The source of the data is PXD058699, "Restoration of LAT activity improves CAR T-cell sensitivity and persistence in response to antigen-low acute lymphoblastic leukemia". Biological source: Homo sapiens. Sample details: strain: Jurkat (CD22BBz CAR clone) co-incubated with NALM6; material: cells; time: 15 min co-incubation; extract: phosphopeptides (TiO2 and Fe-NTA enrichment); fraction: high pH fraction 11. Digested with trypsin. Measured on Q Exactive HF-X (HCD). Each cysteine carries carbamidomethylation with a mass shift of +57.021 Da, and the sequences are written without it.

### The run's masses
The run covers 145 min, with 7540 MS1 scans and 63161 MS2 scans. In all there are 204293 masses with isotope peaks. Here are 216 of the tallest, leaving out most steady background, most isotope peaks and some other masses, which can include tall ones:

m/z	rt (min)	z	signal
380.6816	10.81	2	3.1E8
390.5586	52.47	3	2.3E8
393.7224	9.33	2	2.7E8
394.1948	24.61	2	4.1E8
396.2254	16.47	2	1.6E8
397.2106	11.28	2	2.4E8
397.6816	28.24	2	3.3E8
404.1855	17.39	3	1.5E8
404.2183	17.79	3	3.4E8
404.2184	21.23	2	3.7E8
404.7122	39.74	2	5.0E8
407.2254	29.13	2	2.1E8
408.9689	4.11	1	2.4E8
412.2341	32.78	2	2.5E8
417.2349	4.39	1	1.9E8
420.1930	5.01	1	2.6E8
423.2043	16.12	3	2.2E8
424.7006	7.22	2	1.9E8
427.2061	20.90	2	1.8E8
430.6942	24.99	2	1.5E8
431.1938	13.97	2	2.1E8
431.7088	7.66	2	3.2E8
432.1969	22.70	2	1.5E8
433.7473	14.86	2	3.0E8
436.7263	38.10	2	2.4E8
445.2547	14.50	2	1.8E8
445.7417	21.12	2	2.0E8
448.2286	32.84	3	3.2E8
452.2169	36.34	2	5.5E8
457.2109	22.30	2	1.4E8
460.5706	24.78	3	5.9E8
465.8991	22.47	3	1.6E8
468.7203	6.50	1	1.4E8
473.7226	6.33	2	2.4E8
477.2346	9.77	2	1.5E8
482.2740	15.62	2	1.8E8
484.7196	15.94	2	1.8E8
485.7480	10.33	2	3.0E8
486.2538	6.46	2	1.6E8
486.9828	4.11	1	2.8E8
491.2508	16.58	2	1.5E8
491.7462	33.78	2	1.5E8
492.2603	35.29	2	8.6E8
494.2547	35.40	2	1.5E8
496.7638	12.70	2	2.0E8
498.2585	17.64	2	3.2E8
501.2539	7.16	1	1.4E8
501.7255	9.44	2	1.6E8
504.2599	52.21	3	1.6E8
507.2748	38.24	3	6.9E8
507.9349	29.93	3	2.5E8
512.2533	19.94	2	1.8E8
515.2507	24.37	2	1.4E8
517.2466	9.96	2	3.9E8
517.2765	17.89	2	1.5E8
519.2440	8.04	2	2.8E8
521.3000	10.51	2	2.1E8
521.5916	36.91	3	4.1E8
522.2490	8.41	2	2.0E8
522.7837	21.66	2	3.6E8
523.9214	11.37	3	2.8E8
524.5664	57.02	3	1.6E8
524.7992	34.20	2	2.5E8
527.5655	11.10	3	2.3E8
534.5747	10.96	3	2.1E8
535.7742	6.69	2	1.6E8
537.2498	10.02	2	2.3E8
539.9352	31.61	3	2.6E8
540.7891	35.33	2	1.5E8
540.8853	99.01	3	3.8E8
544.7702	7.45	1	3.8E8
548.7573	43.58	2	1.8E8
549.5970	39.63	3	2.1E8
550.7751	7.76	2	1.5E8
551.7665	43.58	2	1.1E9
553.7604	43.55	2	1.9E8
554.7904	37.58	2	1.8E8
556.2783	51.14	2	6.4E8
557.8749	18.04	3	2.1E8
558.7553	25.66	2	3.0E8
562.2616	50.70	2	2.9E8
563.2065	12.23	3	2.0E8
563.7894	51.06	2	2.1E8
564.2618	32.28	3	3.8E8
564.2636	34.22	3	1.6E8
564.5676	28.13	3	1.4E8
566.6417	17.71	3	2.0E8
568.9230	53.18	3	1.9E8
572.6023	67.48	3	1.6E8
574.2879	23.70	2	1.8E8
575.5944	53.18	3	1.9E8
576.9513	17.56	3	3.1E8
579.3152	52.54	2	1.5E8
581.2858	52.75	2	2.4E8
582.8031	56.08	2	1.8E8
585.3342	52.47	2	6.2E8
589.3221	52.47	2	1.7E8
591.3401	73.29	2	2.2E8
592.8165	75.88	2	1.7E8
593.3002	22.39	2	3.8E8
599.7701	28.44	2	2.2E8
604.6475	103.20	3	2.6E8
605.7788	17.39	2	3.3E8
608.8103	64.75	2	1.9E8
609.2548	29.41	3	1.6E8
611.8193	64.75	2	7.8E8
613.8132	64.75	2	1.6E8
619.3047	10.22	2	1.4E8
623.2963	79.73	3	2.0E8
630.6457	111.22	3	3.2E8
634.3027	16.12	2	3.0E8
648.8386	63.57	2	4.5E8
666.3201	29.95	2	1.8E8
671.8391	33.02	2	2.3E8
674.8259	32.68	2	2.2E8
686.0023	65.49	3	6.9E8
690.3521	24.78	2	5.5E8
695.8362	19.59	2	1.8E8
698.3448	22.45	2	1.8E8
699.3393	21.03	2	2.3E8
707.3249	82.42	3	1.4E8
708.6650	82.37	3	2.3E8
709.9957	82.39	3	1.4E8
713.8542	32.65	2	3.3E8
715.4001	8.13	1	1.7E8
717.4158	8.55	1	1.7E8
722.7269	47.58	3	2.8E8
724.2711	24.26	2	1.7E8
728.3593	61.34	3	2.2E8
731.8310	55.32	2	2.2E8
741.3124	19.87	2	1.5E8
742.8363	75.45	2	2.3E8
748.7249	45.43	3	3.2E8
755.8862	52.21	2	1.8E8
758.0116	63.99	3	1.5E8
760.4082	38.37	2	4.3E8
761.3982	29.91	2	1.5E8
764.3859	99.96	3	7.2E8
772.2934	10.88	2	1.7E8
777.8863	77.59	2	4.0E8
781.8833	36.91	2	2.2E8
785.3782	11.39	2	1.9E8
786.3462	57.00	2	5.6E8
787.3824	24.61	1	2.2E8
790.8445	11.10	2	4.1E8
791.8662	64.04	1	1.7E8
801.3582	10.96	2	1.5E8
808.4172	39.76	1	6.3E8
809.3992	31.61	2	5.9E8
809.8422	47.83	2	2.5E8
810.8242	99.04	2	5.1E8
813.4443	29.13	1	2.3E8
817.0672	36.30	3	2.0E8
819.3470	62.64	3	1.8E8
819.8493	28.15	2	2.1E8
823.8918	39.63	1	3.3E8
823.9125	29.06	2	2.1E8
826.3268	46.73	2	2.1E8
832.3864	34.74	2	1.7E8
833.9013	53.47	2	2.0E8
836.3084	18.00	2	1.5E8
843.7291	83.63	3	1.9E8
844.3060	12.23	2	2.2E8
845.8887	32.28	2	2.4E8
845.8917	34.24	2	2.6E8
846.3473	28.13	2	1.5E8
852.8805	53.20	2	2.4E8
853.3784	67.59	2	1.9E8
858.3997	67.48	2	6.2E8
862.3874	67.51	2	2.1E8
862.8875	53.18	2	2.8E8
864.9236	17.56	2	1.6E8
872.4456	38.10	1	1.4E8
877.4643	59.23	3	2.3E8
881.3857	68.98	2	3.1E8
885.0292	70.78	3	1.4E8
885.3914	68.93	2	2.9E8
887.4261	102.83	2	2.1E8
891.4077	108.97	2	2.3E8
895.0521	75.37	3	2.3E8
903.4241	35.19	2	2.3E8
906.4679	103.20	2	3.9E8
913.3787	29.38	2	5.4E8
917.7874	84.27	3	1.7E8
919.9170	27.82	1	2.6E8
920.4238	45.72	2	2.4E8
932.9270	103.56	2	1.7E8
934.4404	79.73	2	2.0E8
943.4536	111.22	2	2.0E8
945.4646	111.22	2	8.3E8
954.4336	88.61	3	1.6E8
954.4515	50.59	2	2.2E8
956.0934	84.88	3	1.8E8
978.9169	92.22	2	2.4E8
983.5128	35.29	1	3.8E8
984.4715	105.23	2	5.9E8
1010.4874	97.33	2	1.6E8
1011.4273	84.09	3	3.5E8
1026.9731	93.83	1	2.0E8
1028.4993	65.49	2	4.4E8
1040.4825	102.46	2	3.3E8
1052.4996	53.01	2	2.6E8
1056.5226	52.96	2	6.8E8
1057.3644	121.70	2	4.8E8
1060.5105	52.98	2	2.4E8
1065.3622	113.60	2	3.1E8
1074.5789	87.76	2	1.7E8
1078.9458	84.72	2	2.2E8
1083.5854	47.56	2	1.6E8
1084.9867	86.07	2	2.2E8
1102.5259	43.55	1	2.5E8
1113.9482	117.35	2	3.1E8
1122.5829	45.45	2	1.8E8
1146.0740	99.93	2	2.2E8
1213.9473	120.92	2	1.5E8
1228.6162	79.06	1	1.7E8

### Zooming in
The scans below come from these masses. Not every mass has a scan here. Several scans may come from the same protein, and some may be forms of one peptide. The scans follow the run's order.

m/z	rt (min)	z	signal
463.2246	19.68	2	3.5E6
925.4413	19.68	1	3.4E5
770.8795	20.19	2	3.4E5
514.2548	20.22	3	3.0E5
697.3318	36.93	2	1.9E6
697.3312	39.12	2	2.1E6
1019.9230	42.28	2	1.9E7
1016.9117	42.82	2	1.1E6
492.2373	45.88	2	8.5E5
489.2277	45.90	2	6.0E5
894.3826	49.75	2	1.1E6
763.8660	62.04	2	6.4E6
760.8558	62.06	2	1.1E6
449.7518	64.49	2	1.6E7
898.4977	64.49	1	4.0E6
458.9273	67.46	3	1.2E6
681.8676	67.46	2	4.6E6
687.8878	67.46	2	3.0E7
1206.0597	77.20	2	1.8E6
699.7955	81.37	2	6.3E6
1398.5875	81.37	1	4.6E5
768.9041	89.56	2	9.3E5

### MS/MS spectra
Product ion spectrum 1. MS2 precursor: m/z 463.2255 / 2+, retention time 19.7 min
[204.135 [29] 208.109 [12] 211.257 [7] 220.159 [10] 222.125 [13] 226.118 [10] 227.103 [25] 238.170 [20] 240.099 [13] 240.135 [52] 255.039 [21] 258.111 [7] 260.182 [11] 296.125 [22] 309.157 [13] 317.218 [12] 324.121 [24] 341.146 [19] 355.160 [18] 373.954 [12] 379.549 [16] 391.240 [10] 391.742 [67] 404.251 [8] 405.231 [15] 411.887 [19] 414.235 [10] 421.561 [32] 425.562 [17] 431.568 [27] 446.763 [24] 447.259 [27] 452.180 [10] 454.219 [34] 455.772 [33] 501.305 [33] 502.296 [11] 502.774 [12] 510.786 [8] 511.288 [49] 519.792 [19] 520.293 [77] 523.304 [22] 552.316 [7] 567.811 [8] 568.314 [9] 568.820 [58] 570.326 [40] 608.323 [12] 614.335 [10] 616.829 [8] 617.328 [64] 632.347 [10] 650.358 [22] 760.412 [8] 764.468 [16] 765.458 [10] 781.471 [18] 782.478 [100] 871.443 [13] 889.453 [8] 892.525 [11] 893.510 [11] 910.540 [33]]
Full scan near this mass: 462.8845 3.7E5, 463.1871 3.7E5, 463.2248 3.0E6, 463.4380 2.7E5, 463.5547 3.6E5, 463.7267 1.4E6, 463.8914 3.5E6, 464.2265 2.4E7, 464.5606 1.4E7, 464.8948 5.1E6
Suggested sequence: EKS[Phospho]PSLGK, probability 0.99
From: Ribosomal L1 domain-containing protein 1 (RSL1D1, O76021)
Peak assignments:
mz,ion
204.135,y2
240.135,b2-H2O
317.218,y3
404.251,y4
414.235,precursor-H3PO4²⁺
454.219,precursor-H2O²⁺
501.305,y5
570.326,y6-H3PO4

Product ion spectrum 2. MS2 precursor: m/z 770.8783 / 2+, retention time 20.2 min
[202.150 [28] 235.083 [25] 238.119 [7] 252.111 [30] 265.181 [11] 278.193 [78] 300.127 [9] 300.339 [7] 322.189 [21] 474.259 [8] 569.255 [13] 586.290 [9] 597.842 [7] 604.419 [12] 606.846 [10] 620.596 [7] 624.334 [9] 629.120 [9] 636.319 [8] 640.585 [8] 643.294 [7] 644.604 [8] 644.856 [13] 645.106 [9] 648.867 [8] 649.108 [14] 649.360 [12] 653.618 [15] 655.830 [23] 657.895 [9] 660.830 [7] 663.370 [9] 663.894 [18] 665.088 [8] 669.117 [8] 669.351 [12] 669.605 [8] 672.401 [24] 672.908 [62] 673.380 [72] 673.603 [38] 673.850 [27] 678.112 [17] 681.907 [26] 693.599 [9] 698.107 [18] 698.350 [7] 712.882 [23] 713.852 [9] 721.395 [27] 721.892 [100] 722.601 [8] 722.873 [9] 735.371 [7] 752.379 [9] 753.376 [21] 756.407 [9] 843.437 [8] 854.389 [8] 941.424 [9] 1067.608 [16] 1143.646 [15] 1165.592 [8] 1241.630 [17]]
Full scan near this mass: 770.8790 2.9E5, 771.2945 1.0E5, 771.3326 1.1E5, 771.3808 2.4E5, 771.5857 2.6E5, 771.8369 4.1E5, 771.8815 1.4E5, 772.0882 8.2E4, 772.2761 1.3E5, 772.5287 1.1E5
Suggested sequence: K[Label:2H(4)]S[Phospho]PAK[Label:2H(4)]SPNPST[Phospho]PR[Label:13C(6)], probability 0.85; else K[Label:2H(4)]S[Phospho]PAK[Label:2H(4)]SPNPS[Phospho]TPR[Label:13C(6)], probability 0.10
Localization is not certain.
From: Ribosomal L1 domain-containing protein 1 (RSL1D1, O76021)
Peak assignments (first sequence):
mz,ion
202.150,b2-H3PO4
278.193,y2
300.127,b2
643.294,y5
655.830,y12-H3PO4²⁺
721.892,precursor-H3PO4²⁺
756.407,y7-H3PO4
843.437,y8-H3PO4
854.389,y7
941.424,y8
1143.646,y11-H3PO4
1165.592,b11-H3PO4
1241.630,y11

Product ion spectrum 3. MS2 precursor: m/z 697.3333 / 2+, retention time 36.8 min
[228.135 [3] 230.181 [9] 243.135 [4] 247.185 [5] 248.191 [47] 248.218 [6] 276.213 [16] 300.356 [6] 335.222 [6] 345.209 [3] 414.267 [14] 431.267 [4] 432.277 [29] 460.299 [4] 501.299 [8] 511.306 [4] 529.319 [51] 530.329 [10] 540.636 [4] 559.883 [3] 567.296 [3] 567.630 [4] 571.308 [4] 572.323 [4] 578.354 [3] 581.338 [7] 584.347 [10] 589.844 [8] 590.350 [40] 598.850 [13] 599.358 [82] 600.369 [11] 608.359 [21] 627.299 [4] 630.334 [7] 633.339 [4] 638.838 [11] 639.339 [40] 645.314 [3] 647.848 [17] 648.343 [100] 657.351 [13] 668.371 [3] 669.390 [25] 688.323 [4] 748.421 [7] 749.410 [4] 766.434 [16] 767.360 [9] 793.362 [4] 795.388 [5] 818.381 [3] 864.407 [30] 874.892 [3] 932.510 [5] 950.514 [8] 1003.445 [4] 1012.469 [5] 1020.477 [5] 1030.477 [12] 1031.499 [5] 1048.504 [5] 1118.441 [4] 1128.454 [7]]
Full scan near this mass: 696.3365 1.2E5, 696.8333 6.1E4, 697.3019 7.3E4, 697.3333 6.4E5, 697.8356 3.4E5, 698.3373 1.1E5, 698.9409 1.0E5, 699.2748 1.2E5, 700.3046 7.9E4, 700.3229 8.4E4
Suggested sequence: R[Label:13C(6)]LPSS[Phospho]PAS[Phospho]PSPK[Label:2H(4)], probability 0.98
From: Band 4.1-like protein 1 (EPB41L1, Q9H4G0)
Peak assignments:
mz,ion
230.181,y2-H2O
248.191,y2
248.218,a2
276.213,b2
335.222,y3
414.267,y4-H2O
432.277,y4
460.299,b4
501.299,y5-H3PO4
529.319,b5-H3PO4
627.299,b5
648.343,precursor-H3PO4²⁺
669.390,y7-H3PO4
688.323,precursor-H2O²⁺
767.360,y7
795.388,b7
864.407,b8-H3PO4
1020.477,y10-H3PO4
1048.504,b10-H3PO4
1118.441,y10
1128.454,b10-H2O

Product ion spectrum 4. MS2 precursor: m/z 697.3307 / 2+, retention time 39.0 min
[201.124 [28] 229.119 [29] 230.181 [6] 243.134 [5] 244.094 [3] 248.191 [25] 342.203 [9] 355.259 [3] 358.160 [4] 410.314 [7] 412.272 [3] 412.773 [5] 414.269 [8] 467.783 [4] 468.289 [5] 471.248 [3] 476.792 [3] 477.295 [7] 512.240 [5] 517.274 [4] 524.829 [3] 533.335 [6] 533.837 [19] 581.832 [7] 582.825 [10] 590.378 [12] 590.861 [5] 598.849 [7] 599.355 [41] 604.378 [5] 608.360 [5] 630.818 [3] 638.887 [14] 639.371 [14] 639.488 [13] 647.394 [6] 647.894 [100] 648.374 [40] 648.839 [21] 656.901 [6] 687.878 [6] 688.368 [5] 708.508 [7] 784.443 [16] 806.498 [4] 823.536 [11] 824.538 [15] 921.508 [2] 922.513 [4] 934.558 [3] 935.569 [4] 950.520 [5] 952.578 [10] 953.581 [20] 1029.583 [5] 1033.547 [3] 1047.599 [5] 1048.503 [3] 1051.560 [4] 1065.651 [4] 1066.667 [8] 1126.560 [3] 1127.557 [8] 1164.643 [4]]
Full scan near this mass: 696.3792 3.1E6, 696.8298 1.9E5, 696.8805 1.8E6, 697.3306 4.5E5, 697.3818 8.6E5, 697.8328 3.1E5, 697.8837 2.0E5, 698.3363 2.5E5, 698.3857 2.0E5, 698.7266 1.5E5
Suggested sequence: R[Label:13C(6)]LPSSPAS[Phospho]PS[Phospho]PK[Label:2H(4)], probability 0.35; else R[Label:13C(6)]LPSS[Phospho]PASPS[Phospho]PK[Label:2H(4)], probability 0.15
Localization is not certain.
From: Band 4.1-like protein 1 (EPB41L1, Q9H4G0), if the peptide is right
Peak assignments (first sequence):
mz,ion
230.181,y2-H2O
248.191,y2
355.259,b3-H2O
414.269,y4-H3PO4
512.240,y4
784.443,b8-H3PO4
1048.503,b10-H3PO4

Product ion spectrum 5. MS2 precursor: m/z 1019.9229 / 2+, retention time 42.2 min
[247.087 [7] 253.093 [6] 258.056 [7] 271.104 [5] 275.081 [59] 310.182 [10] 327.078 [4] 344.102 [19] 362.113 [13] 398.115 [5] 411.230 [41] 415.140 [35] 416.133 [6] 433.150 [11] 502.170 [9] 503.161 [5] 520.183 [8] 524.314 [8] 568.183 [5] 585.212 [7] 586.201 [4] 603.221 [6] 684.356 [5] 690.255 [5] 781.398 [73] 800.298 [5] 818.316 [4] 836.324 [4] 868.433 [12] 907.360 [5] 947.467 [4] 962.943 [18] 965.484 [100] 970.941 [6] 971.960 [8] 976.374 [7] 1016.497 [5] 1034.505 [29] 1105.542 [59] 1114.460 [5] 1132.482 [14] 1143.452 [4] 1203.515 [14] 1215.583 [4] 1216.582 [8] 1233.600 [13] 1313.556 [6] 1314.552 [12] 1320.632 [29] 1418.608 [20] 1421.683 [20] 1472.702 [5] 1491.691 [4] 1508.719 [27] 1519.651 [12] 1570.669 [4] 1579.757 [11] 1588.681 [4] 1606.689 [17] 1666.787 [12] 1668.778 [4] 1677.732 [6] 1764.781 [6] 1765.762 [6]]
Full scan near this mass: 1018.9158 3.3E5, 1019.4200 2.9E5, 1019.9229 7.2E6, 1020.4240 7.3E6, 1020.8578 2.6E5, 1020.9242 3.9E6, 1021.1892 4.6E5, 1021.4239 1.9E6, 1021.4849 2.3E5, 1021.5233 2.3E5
Suggested sequence: NCSASTSQAS[Phospho]PSPCITER[Label:13C(6)], probability 0.99
From: Isoform 7 of ADP-ribosylation factor-like protein 6-interacting protein 4 (ARL6IP4, Q66PJ3-7)
Peak assignments:
mz,ion
247.087,a2
258.056,b2-NH3
275.081,b2
310.182,y2
344.102,b3-H2O
362.113,b3
411.230,y3
415.140,b4-H2O
433.150,b4
502.170,b5-H2O
503.161,b5-NH3
520.183,b5
524.314,y4
603.221,b6-H2O
690.255,b7-H2O
781.398,y6
818.316,b8-H2O
836.324,b8
868.433,y7
907.360,b9
947.467,y8-H2O
965.484,y8
970.941,precursor-H3PO4²⁺
976.374,b10-H3PO4
1034.505,y9-H3PO4
1105.542,y10-H3PO4
1132.482,y9
1203.515,y10
1233.600,y11-H3PO4
1313.556,y11-H2O
1314.552,y11-NH3
1320.632,y12-H3PO4
1418.608,y12
1421.683,y13-H3PO4
1508.719,y14-H3PO4
1519.651,y13
1579.757,y15-H3PO4
1588.681,y14-H2O
1606.689,y14
1666.787,y16-H3PO4
1677.732,y15

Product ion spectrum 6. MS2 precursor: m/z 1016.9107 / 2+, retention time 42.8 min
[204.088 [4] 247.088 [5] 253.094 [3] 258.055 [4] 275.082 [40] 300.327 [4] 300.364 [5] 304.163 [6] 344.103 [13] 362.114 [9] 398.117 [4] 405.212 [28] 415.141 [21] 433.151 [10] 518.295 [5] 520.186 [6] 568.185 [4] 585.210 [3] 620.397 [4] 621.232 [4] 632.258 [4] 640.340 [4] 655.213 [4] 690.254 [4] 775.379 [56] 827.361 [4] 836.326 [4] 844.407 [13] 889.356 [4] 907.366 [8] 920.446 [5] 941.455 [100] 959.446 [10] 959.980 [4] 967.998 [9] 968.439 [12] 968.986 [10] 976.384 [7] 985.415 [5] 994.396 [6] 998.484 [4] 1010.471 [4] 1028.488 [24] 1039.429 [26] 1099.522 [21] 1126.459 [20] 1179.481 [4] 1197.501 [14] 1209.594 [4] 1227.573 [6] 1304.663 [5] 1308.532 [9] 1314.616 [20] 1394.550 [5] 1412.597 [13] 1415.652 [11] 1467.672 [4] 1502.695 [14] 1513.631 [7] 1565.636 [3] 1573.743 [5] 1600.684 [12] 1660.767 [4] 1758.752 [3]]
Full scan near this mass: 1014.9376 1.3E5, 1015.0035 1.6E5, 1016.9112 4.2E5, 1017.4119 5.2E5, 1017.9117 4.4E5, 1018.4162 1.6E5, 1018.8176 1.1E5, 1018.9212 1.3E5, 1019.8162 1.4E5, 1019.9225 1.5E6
Against scan 5, this peptide measures about 6.02 Da lighter. Recurring here: scan 5's b2, b3, b4, b5, b8 and b9. Shifted by that mass: scan 5's y2 to 304.163, y3 to 405.212, y4 to 518.295, y6 to 775.379, y9 to 1126.459.
Suggested sequence: NCSASTSQASPS[Phospho]PCITER, probability 0.99
From: Isoform 7 of ADP-ribosylation factor-like protein 6-interacting protein 4 (ARL6IP4, Q66PJ3-7)
Peak assignments:
mz,ion
247.088,a2
258.055,b2-NH3
275.082,b2
304.163,y2
344.103,b3-H2O
362.114,b3
405.212,y3
415.141,b4-H2O
433.151,b4
518.295,y4
520.186,b5
621.232,b6
690.254,b7-H2O
775.379,y6
827.361,y15-H2O²⁺
836.326,b8
844.407,y7-H3PO4
889.356,b9-H2O
907.366,b9
941.455,y8-H3PO4
976.384,b10-H2O
994.396,b10
1028.488,y9-H3PO4
1039.429,y8
1099.522,y10-H3PO4
1126.459,y9
1179.481,y10-H2O
1197.501,y10
1227.573,y11-H3PO4
1308.532,y11-NH3
1314.616,y12-H3PO4
1412.597,y12
1415.652,y13-H3PO4
1502.695,y14-H3PO4
1513.631,y13
1573.743,y15-H3PO4
1600.684,y14
1660.767,y16-H3PO4
1758.752,y16

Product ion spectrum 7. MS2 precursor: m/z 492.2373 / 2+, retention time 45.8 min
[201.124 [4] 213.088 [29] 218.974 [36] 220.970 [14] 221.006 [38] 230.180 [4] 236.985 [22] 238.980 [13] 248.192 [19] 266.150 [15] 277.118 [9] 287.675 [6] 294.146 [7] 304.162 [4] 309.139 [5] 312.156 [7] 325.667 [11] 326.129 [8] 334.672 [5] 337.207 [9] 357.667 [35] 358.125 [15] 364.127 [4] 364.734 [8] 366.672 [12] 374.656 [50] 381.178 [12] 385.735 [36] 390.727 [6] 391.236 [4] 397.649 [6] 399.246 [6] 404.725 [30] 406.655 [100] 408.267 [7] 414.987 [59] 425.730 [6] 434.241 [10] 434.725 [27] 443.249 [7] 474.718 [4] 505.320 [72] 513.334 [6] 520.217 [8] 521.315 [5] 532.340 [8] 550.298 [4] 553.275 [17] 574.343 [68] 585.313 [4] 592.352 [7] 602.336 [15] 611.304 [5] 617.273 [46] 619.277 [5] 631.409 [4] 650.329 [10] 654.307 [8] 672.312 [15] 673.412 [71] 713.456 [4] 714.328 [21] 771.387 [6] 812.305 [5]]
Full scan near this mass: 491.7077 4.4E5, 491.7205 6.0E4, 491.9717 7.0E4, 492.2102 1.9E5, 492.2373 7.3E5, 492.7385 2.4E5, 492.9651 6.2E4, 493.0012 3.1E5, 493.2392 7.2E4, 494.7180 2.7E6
Suggested sequence: DPVS[Phospho]PNLR[Label:13C(6)], probability 0.99
From: Isoform 2 of Polycomb protein EED (EED, O75530-2)
Peak assignments:
mz,ion
213.088,b2
287.675,y5-H3PO4²⁺
294.146,b3-H2O
312.156,b3
337.207,y6-H3PO4²⁺
364.127,int PVS[Phospho]
381.178,b4-H3PO4
385.735,y7-H3PO4²⁺
391.236,y3-NH3
408.267,y3
434.725,y7²⁺
443.249,precursor-H3PO4²⁺
505.320,y4
574.343,y5-H3PO4
654.307,y5-H2O
672.312,y5
673.412,y6-H3PO4
771.387,y6

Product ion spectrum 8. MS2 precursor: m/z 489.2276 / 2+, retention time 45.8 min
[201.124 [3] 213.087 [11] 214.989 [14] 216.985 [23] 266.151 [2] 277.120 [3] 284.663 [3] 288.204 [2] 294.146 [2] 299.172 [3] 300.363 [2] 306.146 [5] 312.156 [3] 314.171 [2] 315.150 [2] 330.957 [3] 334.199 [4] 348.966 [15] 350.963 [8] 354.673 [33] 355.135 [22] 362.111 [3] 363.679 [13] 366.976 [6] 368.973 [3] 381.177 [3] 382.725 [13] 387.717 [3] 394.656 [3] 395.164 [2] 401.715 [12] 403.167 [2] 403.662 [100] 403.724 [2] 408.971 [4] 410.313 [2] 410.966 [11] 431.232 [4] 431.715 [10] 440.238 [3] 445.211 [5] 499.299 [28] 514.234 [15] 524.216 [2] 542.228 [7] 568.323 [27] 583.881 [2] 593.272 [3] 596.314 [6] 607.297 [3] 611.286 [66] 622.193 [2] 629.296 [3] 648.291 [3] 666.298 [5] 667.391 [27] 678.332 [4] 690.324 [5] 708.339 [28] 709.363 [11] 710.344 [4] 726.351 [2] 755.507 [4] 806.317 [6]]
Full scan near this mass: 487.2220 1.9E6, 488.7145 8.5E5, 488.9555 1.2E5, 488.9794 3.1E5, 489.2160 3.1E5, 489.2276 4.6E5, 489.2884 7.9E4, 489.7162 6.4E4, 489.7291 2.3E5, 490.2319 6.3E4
Against scan 7, the neutral mass is about 6.02 Da lighter. Recurring here: scan 7's b2 and b3. Shifted by that mass, divided by the ion's charge: that scan's y4 to 499.299, y5 to 666.298, y7²⁺ to 431.715.
Suggested sequence: DPVS[Phospho]PNLR, probability 0.99
From: Isoform 2 of Polycomb protein EED (EED, O75530-2)
Peak assignments:
mz,ion
213.087,b2
284.663,y5-H3PO4²⁺
288.204,y2
294.146,b3-H2O
312.156,b3
334.199,y6-H3PO4²⁺
381.177,b4-H3PO4
382.725,y7-H3PO4²⁺
431.715,y7²⁺
440.238,precursor-H3PO4²⁺
499.299,y4
568.323,y5-H3PO4
648.291,y5-H2O
666.298,y5
667.391,y6-H3PO4

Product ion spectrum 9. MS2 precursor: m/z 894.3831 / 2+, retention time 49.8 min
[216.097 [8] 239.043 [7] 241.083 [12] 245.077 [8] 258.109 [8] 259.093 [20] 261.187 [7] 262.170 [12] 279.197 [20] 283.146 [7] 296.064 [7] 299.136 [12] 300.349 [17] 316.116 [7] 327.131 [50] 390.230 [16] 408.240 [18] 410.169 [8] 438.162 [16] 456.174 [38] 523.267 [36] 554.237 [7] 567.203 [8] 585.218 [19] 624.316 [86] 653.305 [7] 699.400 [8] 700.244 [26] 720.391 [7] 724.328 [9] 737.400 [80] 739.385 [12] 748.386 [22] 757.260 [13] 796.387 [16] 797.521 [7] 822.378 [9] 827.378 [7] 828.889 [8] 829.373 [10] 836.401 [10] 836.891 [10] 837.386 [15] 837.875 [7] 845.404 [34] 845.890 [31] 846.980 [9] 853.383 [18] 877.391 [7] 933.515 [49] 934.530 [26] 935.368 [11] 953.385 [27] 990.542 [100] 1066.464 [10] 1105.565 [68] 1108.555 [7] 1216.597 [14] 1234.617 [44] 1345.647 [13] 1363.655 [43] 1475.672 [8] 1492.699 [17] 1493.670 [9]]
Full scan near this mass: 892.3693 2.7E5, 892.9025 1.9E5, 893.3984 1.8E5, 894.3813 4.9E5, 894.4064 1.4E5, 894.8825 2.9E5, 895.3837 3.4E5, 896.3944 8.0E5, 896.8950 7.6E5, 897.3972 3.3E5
Suggested sequence: S[Phospho]AGEEEDGPVLTDEQK[Label:2H(4)], probability 0.99
From: Isoform 7 of ADP-ribosylation factor-like protein 6-interacting protein 4 (ARL6IP4, Q66PJ3-7) (or a close relative)
Peak assignments:
mz,ion
239.043,b2
241.083,int EE-H2O
245.077,int ED
258.109,int EQ
259.093,int EE
261.187,y2-H2O
262.170,y2-NH3
279.197,y2
296.064,b3
316.116,int GEE
327.131,b4-H3PO4
390.230,y3-H2O
408.240,y3
456.174,b5-H3PO4
523.267,y4
585.218,b6-H3PO4
624.316,y5
700.244,b7-H3PO4
737.400,y6
757.260,b8-H3PO4
933.515,y8
953.385,b10-H3PO4
990.542,y9
1066.464,b11-H3PO4
1105.565,y10
1216.597,y11-H2O
1234.617,y11
1345.647,y12-H2O
1363.655,y12
1475.672,y13-NH3
1492.699,y13

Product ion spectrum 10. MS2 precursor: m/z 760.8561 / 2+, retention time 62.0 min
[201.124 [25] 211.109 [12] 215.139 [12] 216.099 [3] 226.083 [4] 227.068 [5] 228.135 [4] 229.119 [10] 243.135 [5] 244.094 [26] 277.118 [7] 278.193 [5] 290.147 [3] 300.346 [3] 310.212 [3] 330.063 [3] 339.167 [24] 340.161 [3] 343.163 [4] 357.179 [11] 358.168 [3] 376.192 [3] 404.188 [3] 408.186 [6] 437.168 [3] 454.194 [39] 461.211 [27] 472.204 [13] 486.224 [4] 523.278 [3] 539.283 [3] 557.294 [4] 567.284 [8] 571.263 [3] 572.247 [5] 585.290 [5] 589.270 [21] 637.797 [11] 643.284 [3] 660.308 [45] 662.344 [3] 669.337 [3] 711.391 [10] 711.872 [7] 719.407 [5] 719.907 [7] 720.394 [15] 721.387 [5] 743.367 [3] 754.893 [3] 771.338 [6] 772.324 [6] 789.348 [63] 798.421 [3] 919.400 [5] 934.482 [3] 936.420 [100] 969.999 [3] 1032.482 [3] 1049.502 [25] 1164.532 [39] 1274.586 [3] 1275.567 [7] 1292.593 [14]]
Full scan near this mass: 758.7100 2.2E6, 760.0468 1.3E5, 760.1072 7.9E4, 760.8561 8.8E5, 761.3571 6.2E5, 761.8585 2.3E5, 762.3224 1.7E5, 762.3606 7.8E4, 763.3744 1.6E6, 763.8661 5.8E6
Suggested sequence: EVQDLFEAQGNDR, probability 0.99
From: Protein unc-45 homolog A (UNC45A, Q9H3U1)
Peak assignments:
mz,ion
201.124,a2
211.109,b2-H2O
216.099,int QD-CO
228.135,int VQ
229.119,b2
244.094,int QD
277.118,int FE
290.147,y2
339.167,b3-H2O
343.163,int VQD
357.179,b3
404.188,y3
454.194,b4-H2O
461.211,y4
472.204,b4
557.294,a5
567.284,b5-H2O
571.263,y5-H2O
572.247,y5-NH3
585.290,b5
589.270,y5
637.797,y11-H2O²⁺
643.284,y6-NH3
660.308,y6
771.338,y7-H2O
772.324,y7-NH3
789.348,y7
919.400,y8-NH3
936.420,y8
1032.482,y9-NH3
1049.502,y9
1164.532,y10
1274.586,y11-H2O
1275.567,y11-NH3
1292.593,y11

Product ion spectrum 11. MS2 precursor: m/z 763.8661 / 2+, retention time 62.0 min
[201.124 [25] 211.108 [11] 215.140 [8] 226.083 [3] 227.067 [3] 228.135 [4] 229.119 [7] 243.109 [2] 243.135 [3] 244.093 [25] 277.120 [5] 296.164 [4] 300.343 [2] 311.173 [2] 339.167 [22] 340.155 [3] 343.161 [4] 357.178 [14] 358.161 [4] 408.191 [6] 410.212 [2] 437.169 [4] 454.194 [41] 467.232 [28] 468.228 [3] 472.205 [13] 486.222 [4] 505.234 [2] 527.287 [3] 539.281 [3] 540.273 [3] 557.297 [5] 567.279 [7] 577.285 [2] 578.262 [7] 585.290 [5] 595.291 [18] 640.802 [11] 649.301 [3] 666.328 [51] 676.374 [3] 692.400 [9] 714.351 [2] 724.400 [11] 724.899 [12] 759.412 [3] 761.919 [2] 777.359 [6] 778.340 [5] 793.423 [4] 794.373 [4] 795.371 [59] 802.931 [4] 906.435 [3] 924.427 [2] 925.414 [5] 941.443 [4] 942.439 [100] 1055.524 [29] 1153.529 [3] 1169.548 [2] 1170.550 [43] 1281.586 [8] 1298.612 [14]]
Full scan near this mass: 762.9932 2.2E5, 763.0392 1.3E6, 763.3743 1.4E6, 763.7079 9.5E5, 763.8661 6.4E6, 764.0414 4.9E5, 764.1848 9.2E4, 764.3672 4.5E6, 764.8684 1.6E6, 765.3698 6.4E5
Relative to scan 10, the neutral mass is about 6.02 Da heavier. Shared peaks include that scan's b2, b3, b4 and b5. Moved by the same mass: that scan's y2 to 296.164, y3 to 410.212, y4 to 467.232, y5 to 595.291, y6 to 666.328.
Suggested sequence: EVQDLFEAQGNDR[Label:13C(6)], probability 0.99
From: Protein unc-45 homolog A (UNC45A, Q9H3U1)
Peak assignments:
mz,ion
201.124,a2
211.108,b2-H2O
228.135,int VQ
229.119,b2
244.093,int QD
277.120,int FE
296.164,y2
339.167,b3-H2O
340.155,b3-NH3
343.161,int VQD
357.178,b3
410.212,y3
454.194,b4-H2O
467.232,y4
472.205,b4
505.234,int DLFE
557.297,a5
567.279,b5-H2O
577.285,y5-H2O
578.262,y5-NH3
585.290,b5
595.291,y5
640.802,y11-H2O²⁺
649.301,y6-NH3
666.328,y6
714.351,b6-H2O
777.359,y7-H2O
778.340,y7-NH3
795.371,y7
924.427,y8-H2O
925.414,y8-NH3
942.439,y8
1055.524,y9
1153.529,y10-NH3
1170.550,y10
1281.586,y11-NH3
1298.612,y11

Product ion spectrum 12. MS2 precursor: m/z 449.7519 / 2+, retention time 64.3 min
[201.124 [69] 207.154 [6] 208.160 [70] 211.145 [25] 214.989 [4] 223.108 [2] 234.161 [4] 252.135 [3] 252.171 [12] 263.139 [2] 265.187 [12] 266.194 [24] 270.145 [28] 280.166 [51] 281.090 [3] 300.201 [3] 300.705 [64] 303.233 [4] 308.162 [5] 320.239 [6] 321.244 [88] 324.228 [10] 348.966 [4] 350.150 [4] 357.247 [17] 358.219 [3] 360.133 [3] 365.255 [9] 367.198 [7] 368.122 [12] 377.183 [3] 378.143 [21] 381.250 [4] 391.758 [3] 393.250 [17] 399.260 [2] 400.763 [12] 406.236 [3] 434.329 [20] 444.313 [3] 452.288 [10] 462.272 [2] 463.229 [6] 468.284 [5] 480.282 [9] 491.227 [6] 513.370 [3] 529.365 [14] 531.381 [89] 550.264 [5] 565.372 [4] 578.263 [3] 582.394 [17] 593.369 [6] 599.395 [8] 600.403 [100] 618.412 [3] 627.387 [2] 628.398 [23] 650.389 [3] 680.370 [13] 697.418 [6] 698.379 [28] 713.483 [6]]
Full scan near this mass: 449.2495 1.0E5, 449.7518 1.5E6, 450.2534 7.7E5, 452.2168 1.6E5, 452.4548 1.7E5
Suggested sequence: SLS[Phospho]PIIGK[Label:2H(4)], probability 0.99
From: Band 4.1-like protein 1 (EPB41L1, Q9H4G0)
Peak assignments:
mz,ion
201.124,b2
208.160,y2
211.145,int PI
266.194,y5²⁺
270.145,b3-H3PO4
281.090,int LS[Phospho]
300.705,y6-H3PO4²⁺
303.233,y3-H2O
321.244,y3
324.228,int PII
357.247,y7-H3PO4²⁺
360.133,int LS[Phospho]P-H2O
367.198,b4-H3PO4
368.122,b3
378.143,int LS[Phospho]P
381.250,int PIIG
400.763,precursor-H3PO4²⁺
406.236,y7²⁺
434.329,y4
480.282,b5-H3PO4
491.227,int LS[Phospho]PI
531.381,y5
550.264,a5
578.263,b5
593.369,b6-H3PO4
600.403,y6-H3PO4
650.389,b7-H3PO4
680.370,y6-H2O
698.379,y6
713.483,y7-H3PO4

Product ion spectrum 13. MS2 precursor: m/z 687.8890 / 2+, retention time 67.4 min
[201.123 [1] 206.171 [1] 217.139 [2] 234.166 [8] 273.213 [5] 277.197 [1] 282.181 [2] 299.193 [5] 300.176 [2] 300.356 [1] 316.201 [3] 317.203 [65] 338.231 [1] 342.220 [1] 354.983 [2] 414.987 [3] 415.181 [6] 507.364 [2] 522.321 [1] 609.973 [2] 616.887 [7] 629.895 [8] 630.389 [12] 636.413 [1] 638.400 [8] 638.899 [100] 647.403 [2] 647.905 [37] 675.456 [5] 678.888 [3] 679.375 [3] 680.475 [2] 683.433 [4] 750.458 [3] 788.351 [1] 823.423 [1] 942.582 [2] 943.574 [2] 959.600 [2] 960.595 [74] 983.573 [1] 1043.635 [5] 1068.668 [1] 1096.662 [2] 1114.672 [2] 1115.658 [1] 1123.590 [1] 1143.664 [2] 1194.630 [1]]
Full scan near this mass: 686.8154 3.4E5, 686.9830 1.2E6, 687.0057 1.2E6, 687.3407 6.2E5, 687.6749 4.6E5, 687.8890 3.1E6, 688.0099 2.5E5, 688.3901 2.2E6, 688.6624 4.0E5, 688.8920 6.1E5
Suggested sequence: R[Label:13C(6)]AT[Phospho]PINLASAIR[Label:13C(6)], probability 0.99
From: RNA polymerase II elongation factor ELL (ELL, P55199)
Peak assignments:
mz,ion
206.171,a2
217.139,b2-NH3
234.166,b2
277.197,y2-NH3
317.203,b3-H3PO4
415.181,b3
522.321,y10-H3PO4²⁺
636.413,y6
638.899,precursor-H3PO4²⁺
678.888,precursor-H2O²⁺
679.375,precursor-NH3²⁺
750.458,y7
942.582,y9-H2O
943.574,y9-NH3
960.595,y9
983.573,b10-H3PO4
1043.635,y10-H3PO4
1096.662,b11-H3PO4
1114.672,y11-H3PO4
1123.590,y10-H2O
1194.630,b11

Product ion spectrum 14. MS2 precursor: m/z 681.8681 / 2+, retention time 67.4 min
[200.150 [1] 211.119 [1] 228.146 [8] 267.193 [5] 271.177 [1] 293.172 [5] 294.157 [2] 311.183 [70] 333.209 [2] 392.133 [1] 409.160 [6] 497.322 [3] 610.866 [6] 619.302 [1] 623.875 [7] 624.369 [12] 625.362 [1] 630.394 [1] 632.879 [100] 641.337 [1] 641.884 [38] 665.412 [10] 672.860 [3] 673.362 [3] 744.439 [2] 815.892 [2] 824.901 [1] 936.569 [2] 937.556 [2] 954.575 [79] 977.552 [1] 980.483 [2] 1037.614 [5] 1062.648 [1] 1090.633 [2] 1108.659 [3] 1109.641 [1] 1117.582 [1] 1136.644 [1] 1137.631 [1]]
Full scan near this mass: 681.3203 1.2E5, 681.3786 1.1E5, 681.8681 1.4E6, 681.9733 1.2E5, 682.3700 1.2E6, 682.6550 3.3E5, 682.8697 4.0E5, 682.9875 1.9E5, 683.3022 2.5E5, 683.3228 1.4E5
Suggested sequence: RAT[Phospho]PINLASAIR, probability 0.99
From: RNA polymerase II elongation factor ELL (ELL, P55199)
Peak assignments:
mz,ion
200.150,a2
211.119,b2-NH3
228.146,b2
271.177,y2-NH3
311.183,b3-H3PO4
392.133,b3-NH3
409.160,b3
619.302,b5
630.394,y6
632.879,precursor-H3PO4²⁺
672.860,precursor-H2O²⁺
673.362,precursor-NH3²⁺
744.439,y7
936.569,y9-H2O
937.556,y9-NH3
954.575,y9
977.552,b10-H3PO4
1037.614,y10-H3PO4
1090.633,b11-H3PO4
1108.659,y11-H3PO4
1117.582,y10-H2O

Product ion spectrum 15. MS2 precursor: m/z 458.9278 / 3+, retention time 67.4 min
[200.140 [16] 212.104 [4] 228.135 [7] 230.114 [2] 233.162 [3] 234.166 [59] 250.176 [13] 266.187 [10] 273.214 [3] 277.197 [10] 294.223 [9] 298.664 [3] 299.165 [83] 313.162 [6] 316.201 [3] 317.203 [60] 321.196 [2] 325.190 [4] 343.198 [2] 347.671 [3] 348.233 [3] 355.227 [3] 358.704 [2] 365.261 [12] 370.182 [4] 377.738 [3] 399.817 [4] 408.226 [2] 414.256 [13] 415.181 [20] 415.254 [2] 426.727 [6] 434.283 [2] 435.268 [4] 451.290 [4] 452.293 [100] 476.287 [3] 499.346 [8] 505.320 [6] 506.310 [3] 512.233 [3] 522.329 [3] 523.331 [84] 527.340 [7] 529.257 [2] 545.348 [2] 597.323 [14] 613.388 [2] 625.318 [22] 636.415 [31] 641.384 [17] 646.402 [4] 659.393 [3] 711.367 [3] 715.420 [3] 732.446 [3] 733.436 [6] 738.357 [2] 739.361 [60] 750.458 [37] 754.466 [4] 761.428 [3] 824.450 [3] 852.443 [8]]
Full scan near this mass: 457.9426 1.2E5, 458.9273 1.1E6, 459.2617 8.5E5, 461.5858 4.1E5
The same neutral mass as scan 13, at another charge and at about the same time. Shared peaks include that scan's b2, b3, y6 and y7.
Suggested sequence: R[Label:13C(6)]AT[Phospho]PINLASAIR[Label:13C(6)], probability 0.99
From: RNA polymerase II elongation factor ELL (ELL, P55199)
Peak assignments:
mz,ion
200.140,int IN-CO
212.104,int ASA-H2O
228.135,int IN
230.114,int ASA
234.166,b2
277.197,y2-NH3
294.223,y2
313.162,b5²⁺
317.203,b3-H3PO4
321.196,b6-H3PO4²⁺
325.190,int PIN
343.198,int LASA
348.233,y3-NH3
365.261,y3
370.182,b6²⁺
377.738,b7-H3PO4²⁺
414.256,b4-H3PO4
415.181,b3
426.727,b7²⁺
434.283,y4-H2O
435.268,y4-NH3
452.293,y4
505.320,y5-H2O
512.233,b4
523.331,y5
527.340,b5-H3PO4
597.323,a5
625.318,b5
636.415,y6
641.384,b6-H3PO4
711.367,a6
732.446,y7-H2O
733.436,y7-NH3
739.361,b6
750.458,y7
754.466,b7-H3PO4
824.450,a7
852.443,b7

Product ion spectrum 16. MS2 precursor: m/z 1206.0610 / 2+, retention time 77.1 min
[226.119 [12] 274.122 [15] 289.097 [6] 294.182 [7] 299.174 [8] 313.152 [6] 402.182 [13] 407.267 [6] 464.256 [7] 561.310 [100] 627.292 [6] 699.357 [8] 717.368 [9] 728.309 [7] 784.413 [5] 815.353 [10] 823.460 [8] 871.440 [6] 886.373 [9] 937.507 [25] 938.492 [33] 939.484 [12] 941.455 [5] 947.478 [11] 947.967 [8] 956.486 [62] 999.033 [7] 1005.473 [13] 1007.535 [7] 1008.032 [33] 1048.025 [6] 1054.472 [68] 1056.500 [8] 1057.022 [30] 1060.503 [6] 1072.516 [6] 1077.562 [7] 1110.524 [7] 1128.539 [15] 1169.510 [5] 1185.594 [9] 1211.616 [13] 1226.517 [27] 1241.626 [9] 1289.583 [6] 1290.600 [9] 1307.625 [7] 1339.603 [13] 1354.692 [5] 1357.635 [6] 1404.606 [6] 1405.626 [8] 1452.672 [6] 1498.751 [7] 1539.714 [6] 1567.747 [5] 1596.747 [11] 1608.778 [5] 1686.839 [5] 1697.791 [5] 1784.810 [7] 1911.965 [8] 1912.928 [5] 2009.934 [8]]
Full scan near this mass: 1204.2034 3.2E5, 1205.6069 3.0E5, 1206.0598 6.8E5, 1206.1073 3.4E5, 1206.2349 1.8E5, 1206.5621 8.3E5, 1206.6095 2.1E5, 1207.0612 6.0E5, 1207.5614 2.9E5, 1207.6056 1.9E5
Suggested sequence: LCQPQSTGSLLGDPAASS[Phospho]PPGER[Label:13C(6)], probability 0.98
From: RNA polymerase II elongation factor ELL (ELL, P55199)
Peak assignments:
mz,ion
226.119,int QP
274.122,b2
289.097,int CQ
313.152,int PQS
402.182,b3
464.256,y4
561.310,y5
627.292,b5
717.368,y7-H3PO4
728.309,y6
815.353,y7
886.373,y8
956.486,y10-H3PO4
1005.473,y20²⁺
1054.472,y10
1060.503,y21-H2O²⁺
1072.516,b10
1128.539,y12-H3PO4
1169.510,y11
1185.594,b11
1226.517,y12
1241.626,y13-H3PO4
1339.603,y13
1354.692,y14-H3PO4
1357.635,b13
1452.672,y14
1498.751,y16-H3PO4
1539.714,y15
1596.747,b16
1686.839,y18-H3PO4
1697.791,y17
1784.810,y18
1911.965,y20-H3PO4
2009.934,y20

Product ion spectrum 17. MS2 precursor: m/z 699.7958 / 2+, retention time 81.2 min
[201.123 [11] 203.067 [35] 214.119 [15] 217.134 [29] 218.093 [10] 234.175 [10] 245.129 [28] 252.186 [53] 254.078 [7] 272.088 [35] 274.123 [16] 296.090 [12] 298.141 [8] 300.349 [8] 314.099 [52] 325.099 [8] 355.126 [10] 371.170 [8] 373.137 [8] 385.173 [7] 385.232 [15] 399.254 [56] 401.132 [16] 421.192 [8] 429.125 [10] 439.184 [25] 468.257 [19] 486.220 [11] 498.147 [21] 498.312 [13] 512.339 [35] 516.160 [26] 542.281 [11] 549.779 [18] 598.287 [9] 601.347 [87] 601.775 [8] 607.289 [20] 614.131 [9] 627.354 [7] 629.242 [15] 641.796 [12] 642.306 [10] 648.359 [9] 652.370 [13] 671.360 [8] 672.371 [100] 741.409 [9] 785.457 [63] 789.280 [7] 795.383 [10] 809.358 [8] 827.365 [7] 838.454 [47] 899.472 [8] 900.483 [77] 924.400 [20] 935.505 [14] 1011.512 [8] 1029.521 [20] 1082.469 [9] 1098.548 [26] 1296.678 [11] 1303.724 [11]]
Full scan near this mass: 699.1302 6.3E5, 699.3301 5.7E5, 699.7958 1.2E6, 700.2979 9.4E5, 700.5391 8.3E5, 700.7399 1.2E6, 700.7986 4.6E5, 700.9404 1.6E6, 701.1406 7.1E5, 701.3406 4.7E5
Suggested sequence: SDS[Phospho]EDICLFTK[Label:2H(4)], probability 0.99
From: Ribosomal L1 domain-containing protein 1 (RSL1D1, O76021)
Peak assignments:
mz,ion
203.067,b2
234.175,y2-H2O
252.186,y2
272.088,b3-H3PO4
274.123,int IC
399.254,y3
401.132,b4-H3PO4
421.192,int CLF
512.339,y4
516.160,b5-H3PO4
549.779,y9-H3PO4²⁺
607.289,y10-H3PO4²⁺
614.131,b5
629.242,b6-H3PO4
672.371,y5
785.457,y6
789.280,b7-H3PO4
900.483,y7
1011.512,y8-H2O
1029.521,y8
1098.548,y9-H3PO4

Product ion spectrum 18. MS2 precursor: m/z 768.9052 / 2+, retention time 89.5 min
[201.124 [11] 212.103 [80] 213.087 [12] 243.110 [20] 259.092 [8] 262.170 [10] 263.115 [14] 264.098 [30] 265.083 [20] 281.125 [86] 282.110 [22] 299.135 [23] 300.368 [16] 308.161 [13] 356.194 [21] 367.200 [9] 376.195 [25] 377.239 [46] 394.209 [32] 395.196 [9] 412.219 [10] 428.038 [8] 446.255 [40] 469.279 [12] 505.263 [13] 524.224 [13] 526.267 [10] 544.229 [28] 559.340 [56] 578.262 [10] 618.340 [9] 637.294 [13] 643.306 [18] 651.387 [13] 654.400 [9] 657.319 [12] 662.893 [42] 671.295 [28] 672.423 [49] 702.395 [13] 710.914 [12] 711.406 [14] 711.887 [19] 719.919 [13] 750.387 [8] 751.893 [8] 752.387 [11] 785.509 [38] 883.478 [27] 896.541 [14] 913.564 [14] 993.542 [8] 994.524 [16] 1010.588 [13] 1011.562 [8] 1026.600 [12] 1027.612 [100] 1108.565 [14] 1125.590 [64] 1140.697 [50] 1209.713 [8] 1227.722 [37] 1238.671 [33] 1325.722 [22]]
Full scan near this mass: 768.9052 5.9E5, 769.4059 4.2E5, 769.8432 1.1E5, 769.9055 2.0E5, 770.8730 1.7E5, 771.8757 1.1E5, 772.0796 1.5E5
Suggested sequence: NPSINQILLS[Phospho]PEK[Label:2H(4)], probability 0.99
From: Proteasome activator complex subunit 4 (PSME4, Q14997)
Peak assignments:
mz,ion
201.124,int SI
212.103,b2
243.110,int NQ
262.170,y2-H2O
281.125,b3-H2O
282.110,b3-NH3
299.135,b3
356.194,int INQ
377.239,y3
394.209,b4-H2O
395.196,b4-NH3
412.219,b4
446.255,y4-H3PO4
469.279,int INQI
526.267,b5
544.229,y4
559.340,y5-H3PO4
637.294,b6-NH3
657.319,y5
662.893,y12-H3PO4²⁺
672.423,y6-H3PO4
711.887,y12²⁺
719.919,precursor-H3PO4²⁺
750.387,b7-NH3
752.387,y6-H2O
785.509,y7-H3PO4
883.478,y7
913.564,y8-H3PO4
993.542,y8-H2O
994.524,y8-NH3
1011.562,y8
1027.612,y9-H3PO4
1108.565,y9-NH3
1125.590,y9
1140.697,y10-H3PO4
1227.722,y11-H3PO4
1238.671,y10
1325.722,y11

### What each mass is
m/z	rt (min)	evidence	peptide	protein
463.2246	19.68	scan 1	EKS[Phospho]PSLGK	RSL1D1
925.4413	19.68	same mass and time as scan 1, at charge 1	EKS[Phospho]PSLGK	RSL1D1
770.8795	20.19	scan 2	K[Label:2H(4)]S[Phospho]PAK[Label:2H(4)]SPNPST[Phospho]PR[Label:13C(6)] (site uncertain)	RSL1D1
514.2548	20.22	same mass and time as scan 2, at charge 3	K[Label:2H(4)]S[Phospho]PAK[Label:2H(4)]SPNPST[Phospho]PR[Label:13C(6)] (site uncertain)	RSL1D1
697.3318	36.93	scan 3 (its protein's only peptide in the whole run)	R[Label:13C(6)]LPSS[Phospho]PAS[Phospho]PSPK[Label:2H(4)]	EPB41L1 (rests on one peptide)
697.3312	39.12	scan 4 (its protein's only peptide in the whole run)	R[Label:13C(6)]LPSSPAS[Phospho]PS[Phospho]PK[Label:2H(4)] (only a guess)	EPB41L1, if the peptide is right (rests on one peptide)
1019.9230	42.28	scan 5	NCSASTSQAS[Phospho]PSPCITER[Label:13C(6)]	ARL6IP4
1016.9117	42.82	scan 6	NCSASTSQASPS[Phospho]PCITER	ARL6IP4
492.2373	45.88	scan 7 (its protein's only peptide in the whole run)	DPVS[Phospho]PNLR[Label:13C(6)]	EED (rests on one peptide)
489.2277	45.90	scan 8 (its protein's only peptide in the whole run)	DPVS[Phospho]PNLR	EED (rests on one peptide)
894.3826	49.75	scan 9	S[Phospho]AGEEEDGPVLTDEQK[Label:2H(4)]	ARL6IP4 (or a close relative)
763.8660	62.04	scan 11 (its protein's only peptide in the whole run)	EVQDLFEAQGNDR[Label:13C(6)]	UNC45A (rests on one peptide)
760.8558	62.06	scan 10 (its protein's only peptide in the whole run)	EVQDLFEAQGNDR	UNC45A (rests on one peptide)
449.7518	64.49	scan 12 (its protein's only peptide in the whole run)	SLS[Phospho]PIIGK[Label:2H(4)]	EPB41L1 (rests on one peptide)
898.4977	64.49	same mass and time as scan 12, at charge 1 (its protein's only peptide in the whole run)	SLS[Phospho]PIIGK[Label:2H(4)]	EPB41L1 (rests on one peptide)
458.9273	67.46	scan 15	R[Label:13C(6)]AT[Phospho]PINLASAIR[Label:13C(6)]	ELL
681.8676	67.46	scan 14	RAT[Phospho]PINLASAIR	ELL
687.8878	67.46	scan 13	R[Label:13C(6)]AT[Phospho]PINLASAIR[Label:13C(6)]	ELL
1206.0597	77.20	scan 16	LCQPQSTGSLLGDPAASS[Phospho]PPGER[Label:13C(6)]	ELL
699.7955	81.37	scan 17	SDS[Phospho]EDICLFTK[Label:2H(4)]	RSL1D1
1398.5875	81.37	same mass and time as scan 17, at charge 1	SDS[Phospho]EDICLFTK[Label:2H(4)]	RSL1D1
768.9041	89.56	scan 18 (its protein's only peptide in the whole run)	NPSINQILLS[Phospho]PEK[Label:2H(4)]	PSME4 (rests on one peptide)

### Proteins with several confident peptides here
- Scans 1, 2 and 17: 3 peptides of Ribosomal L1 domain-containing protein 1 (RSL1D1, O76021). These scans cover residues 90-100, 391-403 and 441-448 of its 490 residues.
- Scans 3 and 12: 2 peptides of Band 4.1-like protein 1 (EPB41L1, Q9H4G0). These scans cover residues 537-548 and 782-789 of its 881 residues. Scan 4 may belong here too.
- Scans 5, 6 and 9: 2 peptides of Isoform 7 of ADP-ribosylation factor-like protein 6-interacting protein 4 (ARL6IP4, Q66PJ3-7). These scans cover residues 35-52 and 137-152 of its 226 residues. 1 of the peptides could also come from a close relative.
- Scans 13, 14, 15 and 16: 2 peptides of RNA polymerase II elongation factor ELL (ELL, P55199). These scans cover residues 178-189 and 292-314 of its 621 residues.